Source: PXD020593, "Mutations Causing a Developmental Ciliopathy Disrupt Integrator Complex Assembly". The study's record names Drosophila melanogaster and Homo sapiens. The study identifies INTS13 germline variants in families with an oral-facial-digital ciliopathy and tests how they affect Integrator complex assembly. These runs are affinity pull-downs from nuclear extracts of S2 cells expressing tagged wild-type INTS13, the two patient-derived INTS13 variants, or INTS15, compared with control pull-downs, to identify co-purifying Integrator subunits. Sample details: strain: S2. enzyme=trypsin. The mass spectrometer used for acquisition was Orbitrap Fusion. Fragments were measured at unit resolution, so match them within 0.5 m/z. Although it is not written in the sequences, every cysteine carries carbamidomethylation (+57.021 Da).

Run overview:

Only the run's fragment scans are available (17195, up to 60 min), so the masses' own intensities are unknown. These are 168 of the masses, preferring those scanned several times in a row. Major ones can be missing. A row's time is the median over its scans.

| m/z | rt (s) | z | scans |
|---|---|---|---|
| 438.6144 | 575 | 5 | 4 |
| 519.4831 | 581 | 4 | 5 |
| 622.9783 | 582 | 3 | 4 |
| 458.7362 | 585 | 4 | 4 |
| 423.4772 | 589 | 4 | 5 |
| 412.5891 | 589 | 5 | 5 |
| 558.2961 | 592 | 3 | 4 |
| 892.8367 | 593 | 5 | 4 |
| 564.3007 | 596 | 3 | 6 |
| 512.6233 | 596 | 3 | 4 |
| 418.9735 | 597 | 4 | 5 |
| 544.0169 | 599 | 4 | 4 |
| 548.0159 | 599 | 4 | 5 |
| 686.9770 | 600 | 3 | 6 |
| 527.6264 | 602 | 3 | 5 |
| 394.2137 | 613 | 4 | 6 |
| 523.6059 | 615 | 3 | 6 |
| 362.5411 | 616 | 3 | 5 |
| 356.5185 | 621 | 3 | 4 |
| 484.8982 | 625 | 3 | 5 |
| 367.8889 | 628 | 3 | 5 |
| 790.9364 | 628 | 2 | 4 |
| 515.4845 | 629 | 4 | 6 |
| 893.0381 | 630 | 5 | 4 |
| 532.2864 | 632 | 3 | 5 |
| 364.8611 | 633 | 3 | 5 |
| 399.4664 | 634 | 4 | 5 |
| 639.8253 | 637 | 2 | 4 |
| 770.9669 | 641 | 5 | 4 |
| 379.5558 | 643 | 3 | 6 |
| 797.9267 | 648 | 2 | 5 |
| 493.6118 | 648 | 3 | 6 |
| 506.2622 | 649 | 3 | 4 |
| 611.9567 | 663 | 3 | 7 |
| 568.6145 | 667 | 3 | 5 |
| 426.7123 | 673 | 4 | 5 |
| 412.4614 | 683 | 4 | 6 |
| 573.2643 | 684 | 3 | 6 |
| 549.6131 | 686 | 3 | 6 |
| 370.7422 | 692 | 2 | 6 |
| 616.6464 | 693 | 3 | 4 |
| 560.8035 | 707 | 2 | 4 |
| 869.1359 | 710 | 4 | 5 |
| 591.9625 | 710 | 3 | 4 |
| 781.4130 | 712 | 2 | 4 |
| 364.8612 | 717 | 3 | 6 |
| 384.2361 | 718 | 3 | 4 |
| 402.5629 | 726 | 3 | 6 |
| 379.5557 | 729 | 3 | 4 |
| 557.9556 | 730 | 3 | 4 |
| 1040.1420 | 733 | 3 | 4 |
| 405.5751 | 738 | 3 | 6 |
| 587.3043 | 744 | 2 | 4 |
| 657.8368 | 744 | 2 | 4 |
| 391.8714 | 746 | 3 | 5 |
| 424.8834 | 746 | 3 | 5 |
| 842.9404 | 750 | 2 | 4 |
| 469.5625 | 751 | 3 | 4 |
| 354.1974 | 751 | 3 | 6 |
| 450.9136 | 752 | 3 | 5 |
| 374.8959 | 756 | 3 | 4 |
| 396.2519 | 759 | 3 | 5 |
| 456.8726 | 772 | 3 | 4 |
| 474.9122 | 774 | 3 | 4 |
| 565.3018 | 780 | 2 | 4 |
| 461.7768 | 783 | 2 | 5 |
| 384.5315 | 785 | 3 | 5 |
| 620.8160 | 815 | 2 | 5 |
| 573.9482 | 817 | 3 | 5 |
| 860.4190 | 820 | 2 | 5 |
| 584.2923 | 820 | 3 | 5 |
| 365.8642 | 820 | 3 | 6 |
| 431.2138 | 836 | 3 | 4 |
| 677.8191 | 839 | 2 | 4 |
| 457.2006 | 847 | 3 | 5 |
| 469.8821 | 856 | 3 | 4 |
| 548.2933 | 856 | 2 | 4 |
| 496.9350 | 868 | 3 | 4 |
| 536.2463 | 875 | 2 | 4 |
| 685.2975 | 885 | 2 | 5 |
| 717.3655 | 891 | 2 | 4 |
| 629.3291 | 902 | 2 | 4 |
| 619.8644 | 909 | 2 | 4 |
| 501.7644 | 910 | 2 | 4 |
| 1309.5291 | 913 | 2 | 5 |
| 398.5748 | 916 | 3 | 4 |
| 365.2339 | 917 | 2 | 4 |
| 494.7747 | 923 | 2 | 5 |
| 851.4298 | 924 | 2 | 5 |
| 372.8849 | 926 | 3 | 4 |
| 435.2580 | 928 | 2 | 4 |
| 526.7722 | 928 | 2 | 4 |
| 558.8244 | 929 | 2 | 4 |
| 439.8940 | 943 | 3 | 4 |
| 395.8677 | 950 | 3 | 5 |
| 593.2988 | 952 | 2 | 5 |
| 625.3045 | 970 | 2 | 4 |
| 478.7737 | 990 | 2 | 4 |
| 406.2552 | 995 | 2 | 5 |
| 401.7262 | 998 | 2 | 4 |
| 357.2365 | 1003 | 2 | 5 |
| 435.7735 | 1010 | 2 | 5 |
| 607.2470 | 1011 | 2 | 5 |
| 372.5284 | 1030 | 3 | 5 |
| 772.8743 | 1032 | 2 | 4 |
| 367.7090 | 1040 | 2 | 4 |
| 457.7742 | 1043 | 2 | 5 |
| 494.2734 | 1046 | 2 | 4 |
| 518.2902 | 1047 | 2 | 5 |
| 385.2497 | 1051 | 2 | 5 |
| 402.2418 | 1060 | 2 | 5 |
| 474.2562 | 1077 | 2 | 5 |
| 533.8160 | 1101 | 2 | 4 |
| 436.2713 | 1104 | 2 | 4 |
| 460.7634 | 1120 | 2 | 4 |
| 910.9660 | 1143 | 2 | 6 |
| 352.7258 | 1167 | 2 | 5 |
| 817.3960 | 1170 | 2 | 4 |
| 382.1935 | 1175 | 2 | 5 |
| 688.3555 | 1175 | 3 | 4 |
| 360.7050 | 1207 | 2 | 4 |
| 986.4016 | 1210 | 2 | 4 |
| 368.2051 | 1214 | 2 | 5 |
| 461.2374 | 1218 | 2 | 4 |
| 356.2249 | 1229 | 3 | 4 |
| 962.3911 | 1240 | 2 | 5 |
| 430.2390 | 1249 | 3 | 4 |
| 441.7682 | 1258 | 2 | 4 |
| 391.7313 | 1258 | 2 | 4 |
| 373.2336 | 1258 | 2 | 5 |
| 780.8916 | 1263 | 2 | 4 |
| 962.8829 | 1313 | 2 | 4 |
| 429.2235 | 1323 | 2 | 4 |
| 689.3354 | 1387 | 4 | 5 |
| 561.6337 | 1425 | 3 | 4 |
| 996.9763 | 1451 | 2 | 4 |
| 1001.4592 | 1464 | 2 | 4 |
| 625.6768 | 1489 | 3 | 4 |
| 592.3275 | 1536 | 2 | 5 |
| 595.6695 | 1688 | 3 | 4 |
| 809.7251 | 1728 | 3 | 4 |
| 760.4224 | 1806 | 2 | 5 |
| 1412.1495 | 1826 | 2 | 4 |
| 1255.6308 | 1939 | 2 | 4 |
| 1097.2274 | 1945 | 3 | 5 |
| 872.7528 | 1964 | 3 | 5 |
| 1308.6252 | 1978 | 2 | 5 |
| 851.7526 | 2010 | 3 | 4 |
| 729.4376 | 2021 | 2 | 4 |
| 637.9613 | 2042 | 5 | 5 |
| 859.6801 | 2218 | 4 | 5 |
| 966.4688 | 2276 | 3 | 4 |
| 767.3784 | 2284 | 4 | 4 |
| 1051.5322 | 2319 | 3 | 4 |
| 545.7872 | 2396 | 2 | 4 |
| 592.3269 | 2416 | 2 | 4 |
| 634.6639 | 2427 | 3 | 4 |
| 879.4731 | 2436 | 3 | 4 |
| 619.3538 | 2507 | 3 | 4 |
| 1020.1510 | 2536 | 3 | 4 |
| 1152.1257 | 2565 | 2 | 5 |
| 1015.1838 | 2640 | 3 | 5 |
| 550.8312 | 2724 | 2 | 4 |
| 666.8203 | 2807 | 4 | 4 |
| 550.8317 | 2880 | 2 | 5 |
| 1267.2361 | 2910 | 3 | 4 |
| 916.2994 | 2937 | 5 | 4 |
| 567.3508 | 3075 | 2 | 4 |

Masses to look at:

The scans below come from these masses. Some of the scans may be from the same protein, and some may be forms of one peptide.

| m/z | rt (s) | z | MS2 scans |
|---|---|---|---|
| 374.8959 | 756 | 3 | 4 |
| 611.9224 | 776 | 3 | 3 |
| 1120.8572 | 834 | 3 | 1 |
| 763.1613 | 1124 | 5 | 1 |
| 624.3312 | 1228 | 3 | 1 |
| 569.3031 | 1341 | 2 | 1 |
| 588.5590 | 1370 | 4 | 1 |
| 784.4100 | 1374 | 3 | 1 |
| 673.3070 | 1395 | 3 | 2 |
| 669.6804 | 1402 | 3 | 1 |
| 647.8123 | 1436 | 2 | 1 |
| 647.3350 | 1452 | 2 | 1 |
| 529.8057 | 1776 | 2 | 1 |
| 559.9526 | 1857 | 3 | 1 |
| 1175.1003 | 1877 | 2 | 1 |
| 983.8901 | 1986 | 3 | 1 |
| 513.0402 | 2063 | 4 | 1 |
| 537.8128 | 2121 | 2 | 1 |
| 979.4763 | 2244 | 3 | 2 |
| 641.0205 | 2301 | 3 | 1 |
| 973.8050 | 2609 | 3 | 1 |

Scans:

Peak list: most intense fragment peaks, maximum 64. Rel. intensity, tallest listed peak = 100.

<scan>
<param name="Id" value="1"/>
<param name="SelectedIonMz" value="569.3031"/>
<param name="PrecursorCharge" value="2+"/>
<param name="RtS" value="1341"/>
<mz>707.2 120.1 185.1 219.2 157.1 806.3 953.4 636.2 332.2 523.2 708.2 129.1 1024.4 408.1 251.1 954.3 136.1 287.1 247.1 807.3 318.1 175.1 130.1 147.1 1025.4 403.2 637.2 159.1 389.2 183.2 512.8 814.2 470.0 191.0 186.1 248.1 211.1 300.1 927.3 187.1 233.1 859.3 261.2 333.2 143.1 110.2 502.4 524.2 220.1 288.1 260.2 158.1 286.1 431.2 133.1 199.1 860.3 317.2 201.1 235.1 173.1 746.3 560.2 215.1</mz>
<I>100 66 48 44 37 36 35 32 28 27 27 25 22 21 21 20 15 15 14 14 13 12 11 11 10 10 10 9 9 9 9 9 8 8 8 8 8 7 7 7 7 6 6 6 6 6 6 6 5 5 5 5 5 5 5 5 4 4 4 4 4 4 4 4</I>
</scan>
Best hit: IAFVAIDCTK, probability 0.99
From: SD08104p (CG9302, Q960C0)
Explained peaks:
120.1 → F immonium
129.1 → y1-H2O
147.1 → y1
157.1 → a2
185.1 → b2
248.1 → y2
332.2 → b3
403.2 → a4
408.1 → y3
431.2 → b4
502.4 → b5
512.8 → y9 2+
523.2 → y4
524.2 → y4 iso1
560.2 → p-H2O 2+
636.2 → y5
637.2 → y5 iso1
707.2 → y6
708.2 → y6 iso1
806.3 → y7
807.3 → y7 iso1
953.4 → y8
954.3 → y8 iso1
1024.4 → y9
1025.4 → y9 iso1

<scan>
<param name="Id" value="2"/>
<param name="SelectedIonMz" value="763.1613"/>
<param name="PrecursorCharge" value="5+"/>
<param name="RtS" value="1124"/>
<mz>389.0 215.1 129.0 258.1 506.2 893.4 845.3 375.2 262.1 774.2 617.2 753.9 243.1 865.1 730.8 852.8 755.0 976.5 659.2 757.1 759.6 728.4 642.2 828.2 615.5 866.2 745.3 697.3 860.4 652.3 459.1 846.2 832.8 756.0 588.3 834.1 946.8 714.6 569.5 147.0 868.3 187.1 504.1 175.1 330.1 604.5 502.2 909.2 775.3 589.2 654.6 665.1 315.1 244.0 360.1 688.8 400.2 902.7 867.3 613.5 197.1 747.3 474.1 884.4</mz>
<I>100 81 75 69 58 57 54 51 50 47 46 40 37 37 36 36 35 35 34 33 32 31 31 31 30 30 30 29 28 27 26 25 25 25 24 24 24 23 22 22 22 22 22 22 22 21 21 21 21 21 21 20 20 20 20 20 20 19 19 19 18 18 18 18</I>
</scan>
Best hit: EIIEGKVDPAEEKPQWKEPESSTDNEADAEHFR isolated at M+1, probability 0.90
From: Nucleosome assembly protein NAP-1 (Nap1, Q24150)
Explained peaks:
175.1 → y1
215.1 → a2
243.1 → b2
330.1 → y5 2+
459.1 → y3
588.3 → y4
652.3 → b6-H2O
659.2 → y5
774.2 → y6
775.3 → y6 iso1
845.3 → y7
846.2 → y7 iso1
852.8 → y15 2+
884.4 → b8
976.5 → y25 3+

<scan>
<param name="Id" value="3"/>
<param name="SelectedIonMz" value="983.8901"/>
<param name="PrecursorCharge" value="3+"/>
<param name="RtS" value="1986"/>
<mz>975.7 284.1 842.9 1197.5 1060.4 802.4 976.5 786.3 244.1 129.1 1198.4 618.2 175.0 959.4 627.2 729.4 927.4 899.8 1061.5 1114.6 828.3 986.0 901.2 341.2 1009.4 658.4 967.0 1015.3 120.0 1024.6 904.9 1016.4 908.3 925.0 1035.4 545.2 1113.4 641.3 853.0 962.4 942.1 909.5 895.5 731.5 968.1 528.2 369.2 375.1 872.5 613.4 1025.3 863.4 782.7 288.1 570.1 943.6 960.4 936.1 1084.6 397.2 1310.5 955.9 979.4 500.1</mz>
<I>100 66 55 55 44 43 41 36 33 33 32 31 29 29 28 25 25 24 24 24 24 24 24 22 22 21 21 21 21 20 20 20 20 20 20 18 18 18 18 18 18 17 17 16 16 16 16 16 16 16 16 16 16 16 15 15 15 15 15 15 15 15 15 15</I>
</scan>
Best hit: VKPVQNSGTLPIICQSIVNVAIGSVTVR, probability 0.90
From: Kinesin heavy chain 73, isoform E (Khc-73, A0A0B4KFR5)
Explained peaks:
175.0 → y1
375.1 → y3
618.2 → y6
731.5 → y7
802.4 → y8
853.0 → b16-H2O 2+
1024.6 → b10
1114.6 → y11

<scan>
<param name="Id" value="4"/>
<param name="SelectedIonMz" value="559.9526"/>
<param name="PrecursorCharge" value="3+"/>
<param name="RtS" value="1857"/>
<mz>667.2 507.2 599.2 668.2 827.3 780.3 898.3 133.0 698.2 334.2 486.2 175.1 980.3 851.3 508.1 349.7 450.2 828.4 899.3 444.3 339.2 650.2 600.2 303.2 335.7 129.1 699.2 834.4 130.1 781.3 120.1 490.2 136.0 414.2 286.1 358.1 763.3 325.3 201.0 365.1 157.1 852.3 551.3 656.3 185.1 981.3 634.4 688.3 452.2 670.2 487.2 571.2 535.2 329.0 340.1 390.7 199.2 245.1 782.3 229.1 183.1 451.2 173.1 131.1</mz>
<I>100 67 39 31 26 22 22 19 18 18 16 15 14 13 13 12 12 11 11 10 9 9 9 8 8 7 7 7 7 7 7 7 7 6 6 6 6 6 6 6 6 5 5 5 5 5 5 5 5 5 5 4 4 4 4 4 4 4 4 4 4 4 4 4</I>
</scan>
Best hit: M(ox)PLQLVEALCGFQR, probability 0.99
From: DnaJ-like-2, isoform A (Droj2, Q9VFV9)
Explained peaks:
175.1 → y1
245.1 → b2
303.2 → y2
334.2 → y5 2+
349.7 → b6 2+
358.1 → b3
414.2 → b7 2+
450.2 → y3
451.2 → y3 iso1
486.2 → b4
487.2 → b4 iso1
507.2 → y4
508.1 → y4 iso1
571.2 → a5
599.2 → b5
600.2 → b5 iso1
650.2 → y5-NH3
667.2 → y5
668.2 → y5 iso1
670.2 → a6
688.3 → b12 2+
698.2 → b6
699.2 → b6 iso1
763.3 → y6-NH3
780.3 → y6
781.3 → y6 iso1
827.3 → b7
828.4 → b7 iso1
851.3 → y7
852.3 → y7 iso1
898.3 → b8
899.3 → b8 iso1
980.3 → y8
981.3 → y8 iso1

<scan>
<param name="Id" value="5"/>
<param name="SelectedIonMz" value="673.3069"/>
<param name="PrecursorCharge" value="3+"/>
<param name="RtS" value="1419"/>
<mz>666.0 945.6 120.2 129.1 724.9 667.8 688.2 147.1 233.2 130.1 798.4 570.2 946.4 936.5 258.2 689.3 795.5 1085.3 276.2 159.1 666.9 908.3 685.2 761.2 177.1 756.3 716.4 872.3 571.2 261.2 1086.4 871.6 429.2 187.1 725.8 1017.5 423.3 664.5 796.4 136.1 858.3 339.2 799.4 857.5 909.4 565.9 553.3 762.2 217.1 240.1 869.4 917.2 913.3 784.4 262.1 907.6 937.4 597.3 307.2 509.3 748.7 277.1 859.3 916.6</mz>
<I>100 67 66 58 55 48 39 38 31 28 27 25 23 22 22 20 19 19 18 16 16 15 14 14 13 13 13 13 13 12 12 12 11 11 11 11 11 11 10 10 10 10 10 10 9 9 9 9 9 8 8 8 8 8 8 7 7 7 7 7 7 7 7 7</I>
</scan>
Best hit: KGGADSGDFRNPMDFFEK, probability 0.99
From: DnaJ-like-2, isoform A (Droj2, Q9VFV9)
Explained peaks:
120.2 → F immonium
129.1 → y1-H2O
147.1 → y1
276.2 → y2
423.3 → y3
429.2 → b5
553.3 → b11 2+
570.2 → y4
571.2 → y4 iso1
666.0 → y10 2+
685.2 → y5
688.2 → b8
689.3 → b8 iso1
724.9 → b14 2+
795.5 → y13 2+
798.4 → b15 2+
872.3 → b16 2+
913.3 → y7
936.5 → b17 2+ or y17-H2O 2+
945.6 → y17 2+

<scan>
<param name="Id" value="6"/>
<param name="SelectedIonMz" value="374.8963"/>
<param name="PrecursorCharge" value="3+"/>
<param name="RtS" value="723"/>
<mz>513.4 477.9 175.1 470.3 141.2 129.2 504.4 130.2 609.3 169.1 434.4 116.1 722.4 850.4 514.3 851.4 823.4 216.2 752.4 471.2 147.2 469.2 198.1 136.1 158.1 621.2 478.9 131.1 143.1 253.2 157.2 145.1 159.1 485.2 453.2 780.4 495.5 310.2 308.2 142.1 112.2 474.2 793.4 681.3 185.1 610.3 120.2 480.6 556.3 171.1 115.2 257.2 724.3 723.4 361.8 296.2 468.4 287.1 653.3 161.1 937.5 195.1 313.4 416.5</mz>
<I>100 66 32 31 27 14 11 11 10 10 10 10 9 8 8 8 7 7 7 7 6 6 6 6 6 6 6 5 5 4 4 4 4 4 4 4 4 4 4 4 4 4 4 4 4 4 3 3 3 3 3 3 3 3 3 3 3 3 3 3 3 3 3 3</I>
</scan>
Best hit: ALRTAPIQPR, probability 0.98
From: Advanced glycosylation end product-specific receptor (AGER, Q15109, Homo sapiens)
Explained peaks:
175.1 → y1
185.1 → b2
513.4 → y4 or b5
681.3 → y6

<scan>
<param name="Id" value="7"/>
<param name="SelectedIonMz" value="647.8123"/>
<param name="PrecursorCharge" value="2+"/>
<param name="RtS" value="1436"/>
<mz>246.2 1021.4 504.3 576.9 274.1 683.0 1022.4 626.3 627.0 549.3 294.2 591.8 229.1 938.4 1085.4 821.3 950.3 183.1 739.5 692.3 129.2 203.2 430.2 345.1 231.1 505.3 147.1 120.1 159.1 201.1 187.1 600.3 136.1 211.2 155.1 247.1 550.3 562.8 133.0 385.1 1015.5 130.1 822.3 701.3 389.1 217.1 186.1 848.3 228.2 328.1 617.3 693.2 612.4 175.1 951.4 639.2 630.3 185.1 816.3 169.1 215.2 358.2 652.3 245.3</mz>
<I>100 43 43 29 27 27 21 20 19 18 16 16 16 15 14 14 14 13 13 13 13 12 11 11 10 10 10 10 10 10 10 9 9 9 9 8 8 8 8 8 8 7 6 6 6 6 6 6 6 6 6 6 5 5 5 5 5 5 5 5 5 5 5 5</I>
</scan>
Best hit: CIAEEGMPIFK, probability 0.99
From: DnaJ-like-2, isoform A (Droj2, Q9VFV9)
Explained peaks:
120.1 → F immonium
133.0 → a1
147.1 → y1
246.2 → a2
274.1 → b2
294.2 → y2
345.1 → b3
389.1 → y3-H2O
504.3 → y4
505.3 → y4 iso1
617.3 → y5-H2O
692.3 → y6
693.2 → y6 iso1
821.3 → y7
822.3 → y7 iso1
950.3 → y8
951.4 → y8 iso1
1021.4 → y9
1022.4 → y9 iso1

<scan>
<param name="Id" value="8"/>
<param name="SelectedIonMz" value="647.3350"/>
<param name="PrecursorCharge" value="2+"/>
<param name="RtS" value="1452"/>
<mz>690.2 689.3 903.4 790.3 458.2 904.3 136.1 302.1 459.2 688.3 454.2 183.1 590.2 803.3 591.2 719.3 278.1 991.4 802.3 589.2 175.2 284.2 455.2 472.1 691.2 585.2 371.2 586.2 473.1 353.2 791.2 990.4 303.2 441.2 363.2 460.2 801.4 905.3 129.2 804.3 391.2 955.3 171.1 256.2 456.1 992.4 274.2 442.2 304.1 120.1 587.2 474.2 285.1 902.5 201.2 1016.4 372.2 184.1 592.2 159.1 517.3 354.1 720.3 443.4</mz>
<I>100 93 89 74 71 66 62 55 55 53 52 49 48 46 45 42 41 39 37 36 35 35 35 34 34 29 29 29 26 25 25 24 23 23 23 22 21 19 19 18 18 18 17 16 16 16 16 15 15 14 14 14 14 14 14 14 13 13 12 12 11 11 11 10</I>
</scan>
Best hit: GGYILAAMNVER, probability 0.99
From: SD08104p (CG9302, Q960C0)
Explained peaks:
136.1 → Y immonium
175.2 → y1
278.1 → b3
363.2 → a4
391.2 → b4
517.3 → y4
590.2 → y10 2+
719.3 → y6
720.3 → y6 iso1
790.3 → y7
791.2 → y7 iso1
903.4 → y8
904.3 → y8 iso1
990.4 → b10
1016.4 → y9

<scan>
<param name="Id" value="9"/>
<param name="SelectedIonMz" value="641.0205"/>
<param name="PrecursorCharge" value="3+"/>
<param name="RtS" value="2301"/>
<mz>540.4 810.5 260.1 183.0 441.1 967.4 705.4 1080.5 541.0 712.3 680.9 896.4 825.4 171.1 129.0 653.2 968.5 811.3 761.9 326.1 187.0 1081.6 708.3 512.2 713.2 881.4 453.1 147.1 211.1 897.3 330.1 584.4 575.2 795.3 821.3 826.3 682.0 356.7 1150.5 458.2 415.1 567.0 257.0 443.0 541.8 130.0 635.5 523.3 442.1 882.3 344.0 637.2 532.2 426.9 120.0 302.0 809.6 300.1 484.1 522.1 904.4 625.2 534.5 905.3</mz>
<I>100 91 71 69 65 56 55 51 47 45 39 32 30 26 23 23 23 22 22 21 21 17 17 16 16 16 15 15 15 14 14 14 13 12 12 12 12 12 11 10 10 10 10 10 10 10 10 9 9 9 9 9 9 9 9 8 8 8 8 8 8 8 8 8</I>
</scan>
Best hit: LGMPIDDVIAAIHSLDLK, probability 0.99
From: Formin-like protein (Frl, Q9VUC6)
Explained peaks:
129.0 → y1-H2O
147.1 → y1
171.1 → b2
260.1 → y2
302.0 → b3
356.7 → y6 2+
512.2 → b5
534.5 → y15-H2O 3+
541.0 → y10 2+
575.2 → y5
584.4 → y16 3+
705.4 → y13 2+
708.3 → b14-H2O 2+
712.3 → y6
713.2 → y6 iso1
761.9 → y14 2+
810.5 → y15 2+
825.4 → y7
826.3 → y7 iso1
896.4 → y8
897.3 → y8 iso1
904.4 → y17 2+
967.4 → y9
968.5 → y9 iso1
1080.5 → y10
1081.6 → y10 iso1

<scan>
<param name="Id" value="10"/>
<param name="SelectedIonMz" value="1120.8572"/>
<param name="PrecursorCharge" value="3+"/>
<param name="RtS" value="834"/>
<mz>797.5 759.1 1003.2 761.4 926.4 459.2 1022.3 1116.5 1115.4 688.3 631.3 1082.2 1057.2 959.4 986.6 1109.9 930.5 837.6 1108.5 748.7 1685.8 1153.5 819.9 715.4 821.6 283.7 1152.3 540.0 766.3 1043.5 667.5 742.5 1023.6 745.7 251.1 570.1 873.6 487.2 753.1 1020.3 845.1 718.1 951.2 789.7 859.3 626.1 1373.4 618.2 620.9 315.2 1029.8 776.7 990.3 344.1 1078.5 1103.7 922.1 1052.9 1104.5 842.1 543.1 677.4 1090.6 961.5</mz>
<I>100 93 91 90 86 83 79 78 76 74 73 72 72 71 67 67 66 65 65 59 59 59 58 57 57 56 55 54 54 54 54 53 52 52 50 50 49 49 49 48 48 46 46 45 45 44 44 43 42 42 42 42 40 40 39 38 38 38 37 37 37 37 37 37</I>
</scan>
Best hit: KSASSTGANAGAGEDGKADAQNGGEAVTVAGGDVGGAR, probability 0.90
From: LD30155p (lost, Q9VN21)
Explained peaks:
459.2 → y5
631.3 → y7
667.5 → y22 3+
688.3 → y8
959.4 → y11
1023.6 → b23 2+
1116.5 → b25 2+
1152.3 → b26 2+
1685.8 → y19

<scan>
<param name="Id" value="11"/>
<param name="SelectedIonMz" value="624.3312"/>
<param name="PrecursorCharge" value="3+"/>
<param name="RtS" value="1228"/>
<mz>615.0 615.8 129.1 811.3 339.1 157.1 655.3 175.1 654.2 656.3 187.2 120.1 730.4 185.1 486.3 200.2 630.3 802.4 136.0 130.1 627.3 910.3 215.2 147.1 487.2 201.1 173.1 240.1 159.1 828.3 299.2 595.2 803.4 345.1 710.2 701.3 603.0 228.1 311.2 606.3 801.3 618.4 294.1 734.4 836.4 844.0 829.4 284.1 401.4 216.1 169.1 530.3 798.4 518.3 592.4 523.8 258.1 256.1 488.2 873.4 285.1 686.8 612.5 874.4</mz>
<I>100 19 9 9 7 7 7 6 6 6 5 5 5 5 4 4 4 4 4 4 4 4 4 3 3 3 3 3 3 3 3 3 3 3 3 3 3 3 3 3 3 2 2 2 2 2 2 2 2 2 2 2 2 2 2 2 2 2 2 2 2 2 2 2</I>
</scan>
Best hit: AINISLGQGSSNAQHVFK, probability 0.90
From: DNA polymerase zeta catalytic subunit (PolZ1, Q9GSR1)
Explained peaks:
120.1 → F immonium
129.1 → y1-H2O
147.1 → y1
185.1 → b2
294.1 → y2
299.2 → b3
530.3 → y4
612.5 → b6
844.0 → y16 2+

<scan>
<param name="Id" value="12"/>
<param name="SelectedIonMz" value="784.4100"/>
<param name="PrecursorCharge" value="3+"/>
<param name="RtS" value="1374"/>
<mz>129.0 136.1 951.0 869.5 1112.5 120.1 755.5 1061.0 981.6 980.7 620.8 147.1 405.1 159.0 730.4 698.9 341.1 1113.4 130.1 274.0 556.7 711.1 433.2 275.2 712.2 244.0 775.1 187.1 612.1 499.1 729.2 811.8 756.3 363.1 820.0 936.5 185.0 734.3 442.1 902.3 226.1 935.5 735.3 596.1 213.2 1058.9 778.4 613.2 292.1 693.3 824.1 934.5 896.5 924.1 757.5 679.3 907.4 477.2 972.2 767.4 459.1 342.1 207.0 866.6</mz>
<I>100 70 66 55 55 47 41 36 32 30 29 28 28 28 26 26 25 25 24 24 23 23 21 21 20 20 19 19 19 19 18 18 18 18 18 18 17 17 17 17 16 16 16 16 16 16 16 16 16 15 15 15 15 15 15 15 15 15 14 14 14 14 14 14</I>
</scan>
Best hit: ETGYYDILGVKPNATPDELKK, probability 0.99
From: DnaJ-like-2, isoform A (Droj2, Q9VFV9)
Explained peaks:
129.0 → y1-H2O
136.1 → Y immonium
147.1 → y1
213.2 → b2-H2O
433.2 → b4-H2O
556.7 → y10 2+ or b10 2+
596.1 → b5-H2O
698.9 → y13 2+
729.2 → b6 or y6
755.5 → y14 2+
869.5 → y16 2+
951.0 → y17 2+
1061.0 → y19 2+
1112.5 → y10
1113.4 → y10 iso1

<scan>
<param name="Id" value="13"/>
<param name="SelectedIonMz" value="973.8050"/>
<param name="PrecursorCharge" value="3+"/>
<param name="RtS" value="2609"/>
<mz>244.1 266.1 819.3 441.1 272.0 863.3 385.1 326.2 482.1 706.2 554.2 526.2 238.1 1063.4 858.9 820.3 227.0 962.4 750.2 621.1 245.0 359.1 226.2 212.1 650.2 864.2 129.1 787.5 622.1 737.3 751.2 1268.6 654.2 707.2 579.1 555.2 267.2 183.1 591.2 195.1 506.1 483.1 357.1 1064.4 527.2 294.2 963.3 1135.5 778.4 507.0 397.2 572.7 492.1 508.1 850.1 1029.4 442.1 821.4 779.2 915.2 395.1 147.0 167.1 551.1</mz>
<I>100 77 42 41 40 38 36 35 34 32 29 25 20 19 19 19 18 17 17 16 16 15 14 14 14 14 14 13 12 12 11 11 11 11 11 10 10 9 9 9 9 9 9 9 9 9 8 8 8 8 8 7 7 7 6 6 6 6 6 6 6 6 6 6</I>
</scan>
Best hit: (pyro)-QCLPPAPEVDIPIDAEQTVLEDFDPK, probability 0.99
From: DnaJ-like-2, isoform A (Droj2, Q9VFV9)
Explained peaks:
129.1 → y1-H2O
147.0 → y1
227.0 → y2-NH3
244.1 → y2
272.0 → b2
357.1 → a3
359.1 → y3
385.1 → b3
482.1 → b4
483.1 → b4 iso1
506.1 → y4
551.1 → a5
579.1 → b5
621.1 → y5
650.2 → b6
750.2 → y6
858.9 → y15 2+
863.3 → y7
864.2 → y7 iso1
915.2 → y16 2+
962.4 → y8
963.3 → y8 iso1
1029.4 → b19 2+
1063.4 → y9
1064.4 → y9 iso1
1135.5 → y20 2+
1268.6 → y23 2+

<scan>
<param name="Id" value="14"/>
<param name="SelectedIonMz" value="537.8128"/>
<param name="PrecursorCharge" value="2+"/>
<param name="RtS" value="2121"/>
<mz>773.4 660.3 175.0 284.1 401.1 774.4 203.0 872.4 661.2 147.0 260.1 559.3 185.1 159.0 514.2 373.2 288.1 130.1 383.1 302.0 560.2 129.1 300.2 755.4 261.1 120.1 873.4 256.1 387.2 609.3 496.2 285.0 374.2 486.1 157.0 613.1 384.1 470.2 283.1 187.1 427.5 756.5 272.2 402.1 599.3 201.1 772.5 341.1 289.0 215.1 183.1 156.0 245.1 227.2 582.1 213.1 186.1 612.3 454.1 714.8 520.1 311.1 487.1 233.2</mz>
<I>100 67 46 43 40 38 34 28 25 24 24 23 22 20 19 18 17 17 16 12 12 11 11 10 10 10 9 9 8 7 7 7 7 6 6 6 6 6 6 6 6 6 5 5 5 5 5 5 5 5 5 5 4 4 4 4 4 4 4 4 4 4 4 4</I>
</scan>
Best hit: DSVLTWLLK, probability 0.99
From: Kinesin heavy chain 73, isoform E (Khc-73, A0A0B4KFR5) (or a close relative)
Explained peaks:
129.1 → y1-H2O
130.1 → y1-NH3
147.0 → y1
159.0 → W immonium
175.0 → a2
185.1 → b2-H2O
203.0 → b2
260.1 → y2
284.1 → b3-H2O
302.0 → b3
373.2 → y3
387.2 → y6 2+ or a4
559.3 → y4
660.3 → y5
661.2 → y5 iso1
755.4 → y6-H2O
756.5 → y6-H2O iso1
773.4 → y6
774.4 → y6 iso1
872.4 → y7
873.4 → y7 iso1

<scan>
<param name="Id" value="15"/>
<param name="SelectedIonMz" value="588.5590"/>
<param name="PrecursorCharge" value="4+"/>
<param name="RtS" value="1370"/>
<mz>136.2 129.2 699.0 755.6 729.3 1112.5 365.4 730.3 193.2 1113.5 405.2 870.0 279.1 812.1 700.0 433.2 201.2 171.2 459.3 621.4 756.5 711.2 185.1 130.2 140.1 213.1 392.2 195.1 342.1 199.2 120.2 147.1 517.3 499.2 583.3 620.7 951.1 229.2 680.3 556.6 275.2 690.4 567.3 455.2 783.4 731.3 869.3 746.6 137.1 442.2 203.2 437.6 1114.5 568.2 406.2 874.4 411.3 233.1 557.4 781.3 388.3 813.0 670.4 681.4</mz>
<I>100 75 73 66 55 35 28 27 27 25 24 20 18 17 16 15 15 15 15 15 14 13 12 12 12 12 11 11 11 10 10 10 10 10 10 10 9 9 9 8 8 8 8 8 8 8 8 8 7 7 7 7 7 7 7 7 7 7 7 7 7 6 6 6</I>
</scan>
The same neutral mass as scan 12, at another charge and at about the same time. Recurring here: scan 12's y1, y10, y13 2+, y14 2+, y16 2+ and y17 2+.
Best hit: ETGYYDILGVKPNATPDELKK, probability 0.99
From: DnaJ-like-2, isoform A (Droj2, Q9VFV9)
Explained peaks:
136.2 → Y immonium
147.1 → y1
203.2 → a2
213.1 → b2-H2O
275.2 → y2
365.4 → y6 2+ or b6 2+
388.3 → y3
433.2 → b4-H2O
517.3 → y4
556.6 → y10 2+ or b10 2+
620.7 → y11 2+ or b11 2+
670.4 → y12 2+
699.0 → y13 2+
711.2 → b6-H2O or y6-H2O
729.3 → y6
730.3 → y6 iso1
755.6 → y14 2+
812.1 → y15 2+ or b15 2+
869.3 → y16 2+
951.1 → y17 2+
1112.5 → y10
1113.5 → y10 iso1

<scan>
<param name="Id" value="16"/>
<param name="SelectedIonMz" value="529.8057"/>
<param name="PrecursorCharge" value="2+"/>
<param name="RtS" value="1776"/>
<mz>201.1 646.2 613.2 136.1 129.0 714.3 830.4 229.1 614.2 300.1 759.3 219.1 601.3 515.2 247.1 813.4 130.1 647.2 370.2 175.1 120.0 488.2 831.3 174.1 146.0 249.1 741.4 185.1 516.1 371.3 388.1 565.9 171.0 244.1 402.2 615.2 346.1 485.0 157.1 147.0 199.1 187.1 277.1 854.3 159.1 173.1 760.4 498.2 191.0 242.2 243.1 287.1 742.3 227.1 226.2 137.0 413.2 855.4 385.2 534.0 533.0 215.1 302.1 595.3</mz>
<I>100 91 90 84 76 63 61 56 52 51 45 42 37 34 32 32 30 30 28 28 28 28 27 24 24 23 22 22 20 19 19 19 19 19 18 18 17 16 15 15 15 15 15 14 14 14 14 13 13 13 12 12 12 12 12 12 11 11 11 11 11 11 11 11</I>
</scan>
Best hit: DIAIMLLNR, probability 0.99
From: DNA topoisomerase 3-beta (Top3beta, O96651)
Explained peaks:
175.1 → y1
201.1 → a2
229.1 → b2
300.1 → b3
385.2 → a4 or y3-NH3
402.2 → y3
413.2 → b4
498.2 → y4-NH3
515.2 → y4
646.2 → y5
647.2 → y5 iso1
759.3 → y6
760.4 → y6 iso1
830.4 → y7
831.3 → y7 iso1

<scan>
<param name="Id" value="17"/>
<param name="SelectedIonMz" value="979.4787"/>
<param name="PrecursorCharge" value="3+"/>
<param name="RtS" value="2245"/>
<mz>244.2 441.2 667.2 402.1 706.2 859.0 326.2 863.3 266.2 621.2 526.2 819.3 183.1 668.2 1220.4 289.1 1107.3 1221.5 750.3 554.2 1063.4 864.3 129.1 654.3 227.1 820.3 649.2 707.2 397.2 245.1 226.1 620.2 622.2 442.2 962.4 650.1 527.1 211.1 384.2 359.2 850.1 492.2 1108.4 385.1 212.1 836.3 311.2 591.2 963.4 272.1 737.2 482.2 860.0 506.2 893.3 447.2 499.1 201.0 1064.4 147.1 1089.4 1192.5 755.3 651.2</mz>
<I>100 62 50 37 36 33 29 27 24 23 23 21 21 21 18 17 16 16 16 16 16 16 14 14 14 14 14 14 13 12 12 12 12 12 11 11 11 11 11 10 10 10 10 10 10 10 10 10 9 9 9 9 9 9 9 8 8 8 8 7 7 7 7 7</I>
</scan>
Compared with scan 13, this peptide measures about 17.02 Da heavier. Shared peaks include scan 13's y3, y4, y5, y6, y7, y8, y9 and y15 2+. Moved by the same mass: scan 13's b2 to 289.1, b3 to 402.1, b4 to 499.1, b6 to 667.2.
Best hit: QCLPPAPEVDIPIDAEQTVLEDFDPK, probability 0.99
From: DnaJ-like-2, isoform A (Droj2, Q9VFV9)
Explained peaks:
147.1 → y1
244.2 → y2
289.1 → b2
311.2 → y5 2+
359.2 → y3
384.2 → b3-H2O
402.1 → b3
499.1 → b4
506.2 → y4
621.2 → y5
622.2 → y5 iso1
649.2 → b6-H2O
667.2 → b6
668.2 → b6 iso1
750.3 → y6
859.0 → y15 2+
863.3 → y7
864.3 → y7 iso1
893.3 → b8
962.4 → y8
1063.4 → y9
1064.4 → y9 iso1
1089.4 → b10-H2O
1107.3 → b10
1108.4 → b10 iso1
1192.5 → a11
1220.4 → b11
1221.5 → b11 iso1

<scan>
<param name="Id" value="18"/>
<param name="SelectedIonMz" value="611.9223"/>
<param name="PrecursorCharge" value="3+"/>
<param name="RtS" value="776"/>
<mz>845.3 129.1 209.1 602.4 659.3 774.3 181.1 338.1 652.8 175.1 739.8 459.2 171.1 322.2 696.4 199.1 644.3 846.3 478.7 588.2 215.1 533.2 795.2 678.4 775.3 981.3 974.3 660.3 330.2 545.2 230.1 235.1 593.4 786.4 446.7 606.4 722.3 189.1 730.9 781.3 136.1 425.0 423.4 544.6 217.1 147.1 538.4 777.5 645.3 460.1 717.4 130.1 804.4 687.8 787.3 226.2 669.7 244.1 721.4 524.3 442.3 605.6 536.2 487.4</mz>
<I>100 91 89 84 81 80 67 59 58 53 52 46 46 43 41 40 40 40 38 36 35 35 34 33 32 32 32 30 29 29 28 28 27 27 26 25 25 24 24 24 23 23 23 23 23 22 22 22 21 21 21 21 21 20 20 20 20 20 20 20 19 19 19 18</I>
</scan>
Best hit: EPESSTDNEADAEHFR, probability 0.99
From: Nucleosome assembly protein NAP-1 (Nap1, Q24150)
Explained peaks:
175.1 → y1
199.1 → a2
230.1 → y3 2+
322.2 → y2
330.2 → y5 2+
338.1 → b3-H2O
423.4 → y7 2+
425.0 → b4-H2O
459.2 → y3
545.2 → y9 2+
588.2 → y4
593.4 → y10-H2O 2+
602.4 → y10 2+
652.8 → y11 2+
659.3 → y5
660.3 → y5 iso1
696.4 → y12 2+
730.9 → y13-H2O 2+
739.8 → y13 2+
774.3 → y6
775.3 → y6 iso1
804.4 → y14 2+
845.3 → y7
846.3 → y7 iso1
974.3 → y8

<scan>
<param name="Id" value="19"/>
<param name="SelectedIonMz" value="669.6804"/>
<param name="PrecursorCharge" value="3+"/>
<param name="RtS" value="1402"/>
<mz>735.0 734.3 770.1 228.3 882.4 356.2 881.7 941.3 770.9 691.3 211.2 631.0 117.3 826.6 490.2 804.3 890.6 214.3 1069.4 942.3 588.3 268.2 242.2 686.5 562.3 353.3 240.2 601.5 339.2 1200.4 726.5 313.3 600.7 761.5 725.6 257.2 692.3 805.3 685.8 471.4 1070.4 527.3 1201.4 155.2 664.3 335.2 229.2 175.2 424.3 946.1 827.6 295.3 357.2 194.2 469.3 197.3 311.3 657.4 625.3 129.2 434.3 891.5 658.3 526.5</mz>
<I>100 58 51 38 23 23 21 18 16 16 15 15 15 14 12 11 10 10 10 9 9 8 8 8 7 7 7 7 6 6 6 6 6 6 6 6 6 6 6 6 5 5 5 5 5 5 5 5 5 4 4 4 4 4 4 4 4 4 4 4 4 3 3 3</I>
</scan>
Best hit: VQQIAPGIMQHIEQVCR, probability 0.99
From: DnaJ-like-2, isoform A (Droj2, Q9VFV9)
Explained peaks:
175.2 → y1
211.2 → b2-NH3
228.3 → b2
335.2 → y2
339.2 → b3-NH3
356.2 → b3
357.2 → b3 iso1
434.3 → y3
469.3 → b4
490.2 → y12 3+
562.3 → y4
588.3 → y15-H2O 3+ or y15-NH3 3+
600.7 → y9 2+
631.0 → y16-H2O 3+ or y16-NH3 3+
657.4 → y10 2+
685.8 → y11 2+
691.3 → y5
692.3 → y5 iso1
734.3 → y12 2+
770.1 → y13 2+
804.3 → y6
805.3 → y6 iso1
826.6 → y14 2+
881.7 → y15-H2O 2+
890.6 → y15 2+
941.3 → y7
942.3 → y7 iso1
1069.4 → y8
1070.4 → y8 iso1
1200.4 → y9
1201.4 → y9 iso1

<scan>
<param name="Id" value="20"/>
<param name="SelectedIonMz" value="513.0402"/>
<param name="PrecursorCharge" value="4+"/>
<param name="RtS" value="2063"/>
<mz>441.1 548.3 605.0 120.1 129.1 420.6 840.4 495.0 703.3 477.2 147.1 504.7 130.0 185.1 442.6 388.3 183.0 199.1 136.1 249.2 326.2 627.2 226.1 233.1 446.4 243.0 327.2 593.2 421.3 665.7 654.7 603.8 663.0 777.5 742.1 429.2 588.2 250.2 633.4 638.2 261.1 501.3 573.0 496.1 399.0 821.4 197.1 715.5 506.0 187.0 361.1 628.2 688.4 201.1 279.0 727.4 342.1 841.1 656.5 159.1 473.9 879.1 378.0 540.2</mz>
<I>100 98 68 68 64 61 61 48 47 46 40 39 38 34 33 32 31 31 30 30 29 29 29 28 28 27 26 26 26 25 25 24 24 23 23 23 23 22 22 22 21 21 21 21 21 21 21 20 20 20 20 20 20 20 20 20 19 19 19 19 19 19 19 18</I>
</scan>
Against scan 9, this peptide measures about 128.09 Da heavier. The peaks in common include scan 9's y1. Shifted by that mass, divided by the ion's charge: scan 9's y2 to 388.3 (y3 here), y5 to 703.3 (y6 here), y6 to 840.4 (y7 here), y10 2+ to 605.0 (y11 2+ here).
Best hit: LGMPIDDVIAAIHSLDLKK, probability 0.99
From: Formin-like protein (Frl, Q9VUC6)
Explained peaks:
147.1 → y1
388.3 → y3
548.3 → y10 2+
605.0 → y11 2+
627.2 → b6
703.3 → y6
840.4 → y7
879.1 → b17-H2O 2+

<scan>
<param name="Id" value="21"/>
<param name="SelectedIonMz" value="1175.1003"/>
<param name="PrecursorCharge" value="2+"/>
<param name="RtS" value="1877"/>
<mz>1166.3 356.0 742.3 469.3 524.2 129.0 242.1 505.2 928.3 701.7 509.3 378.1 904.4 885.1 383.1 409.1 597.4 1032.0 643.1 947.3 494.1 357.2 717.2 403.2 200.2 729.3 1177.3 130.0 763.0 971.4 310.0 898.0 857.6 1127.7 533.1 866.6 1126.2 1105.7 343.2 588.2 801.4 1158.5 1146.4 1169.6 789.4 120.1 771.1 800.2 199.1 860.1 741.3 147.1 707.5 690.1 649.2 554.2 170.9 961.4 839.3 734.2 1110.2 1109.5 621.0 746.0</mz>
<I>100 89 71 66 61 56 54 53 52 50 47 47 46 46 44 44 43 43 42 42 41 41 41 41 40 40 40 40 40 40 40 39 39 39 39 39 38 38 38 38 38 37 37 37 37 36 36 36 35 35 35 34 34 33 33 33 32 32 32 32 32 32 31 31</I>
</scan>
Best hit: NLQLQHLNIEAQFFEDVYK, probability 0.99
From: Nucleosome assembly protein NAP-1 (Nap1, Q24150)
Explained peaks:
120.1 → F immonium
129.0 → y1-H2O
147.1 → y1
200.2 → a2
310.0 → y2
356.0 → b3
409.1 → y3
469.3 → b4
524.2 → y4
597.4 → b5
734.2 → b6
800.2 → y6
947.3 → y7
961.4 → b8
1146.4 → y9
1166.3 → p-H2O 2+

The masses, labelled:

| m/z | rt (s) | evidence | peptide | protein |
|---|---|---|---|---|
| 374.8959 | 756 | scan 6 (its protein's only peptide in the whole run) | ALRTAPIQPR | AGER (rests on one peptide) |
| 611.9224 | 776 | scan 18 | EPESSTDNEADAEHFR | Nap1 |
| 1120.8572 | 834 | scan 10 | KSASSTGANAGAGEDGKADAQNGGEAVTVAGGDVGGAR | lost |
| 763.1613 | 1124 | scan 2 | EIIEGKVDPAEEKPQWKEPESSTDNEADAEHFR isolated at M+1 | Nap1 |
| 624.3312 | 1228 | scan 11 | AINISLGQGSSNAQHVFK | PolZ1 |
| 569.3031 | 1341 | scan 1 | IAFVAIDCTK | SD08104p (Q960C0) |
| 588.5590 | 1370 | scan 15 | ETGYYDILGVKPNATPDELKK | Droj2 |
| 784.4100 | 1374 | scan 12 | ETGYYDILGVKPNATPDELKK | Droj2 |
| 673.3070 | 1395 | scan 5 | KGGADSGDFRNPMDFFEK | Droj2 |
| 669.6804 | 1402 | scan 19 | VQQIAPGIMQHIEQVCR | Droj2 |
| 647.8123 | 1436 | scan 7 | CIAEEGMPIFK | Droj2 |
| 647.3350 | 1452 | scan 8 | GGYILAAMNVER | SD08104p (Q960C0) |
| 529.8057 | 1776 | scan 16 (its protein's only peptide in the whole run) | DIAIMLLNR | Top3beta (rests on one peptide) |
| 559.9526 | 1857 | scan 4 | M(ox)PLQLVEALCGFQR | Droj2 |
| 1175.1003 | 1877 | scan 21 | NLQLQHLNIEAQFFEDVYK | Nap1 |
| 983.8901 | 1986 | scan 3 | VKPVQNSGTLPIICQSIVNVAIGSVTVR | Khc-73 |
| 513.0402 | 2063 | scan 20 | LGMPIDDVIAAIHSLDLKK | Frl |
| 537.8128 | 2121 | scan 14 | DSVLTWLLK | Khc-73 (or a close relative) |
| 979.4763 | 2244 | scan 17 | QCLPPAPEVDIPIDAEQTVLEDFDPK | Droj2 |
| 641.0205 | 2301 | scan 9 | LGMPIDDVIAAIHSLDLK | Frl |
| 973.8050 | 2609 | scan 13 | (pyro)-QCLPPAPEVDIPIDAEQTVLEDFDPK | Droj2 |

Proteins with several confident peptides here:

- Scans 1 and 8: 2 peptides of SD08104p (CG9302, Q960C0). These scans cover residues 195-206 and 448-457 of its 510 residues.
- Scans 2, 18 and 21: 3 peptides of Nucleosome assembly protein NAP-1 (Nap1, Q24150). These scans cover residues 62-80 and 98-130 of its 370 residues.
- Scans 3 and 14: 2 peptides of Kinesin heavy chain 73, isoform E (Khc-73, A0A0B4KFR5). These scans cover residues 306-314 and 1021-1048 of its 1957 residues. 1 of the peptides could also come from a close relative.
- Scans 4, 5, 7, 12, 13, 15, 17 and 19: 6 peptides of DnaJ-like-2, isoform A (Droj2, Q9VFV9). These scans cover residues 4-24, 74-91, 168-184, 268-281, 308-318 and 348-373 of its 403 residues.
- Scans 9 and 20: 2 peptides of Formin-like protein (Frl, Q9VUC6). These scans cover residues 787-805 of its 1183 residues.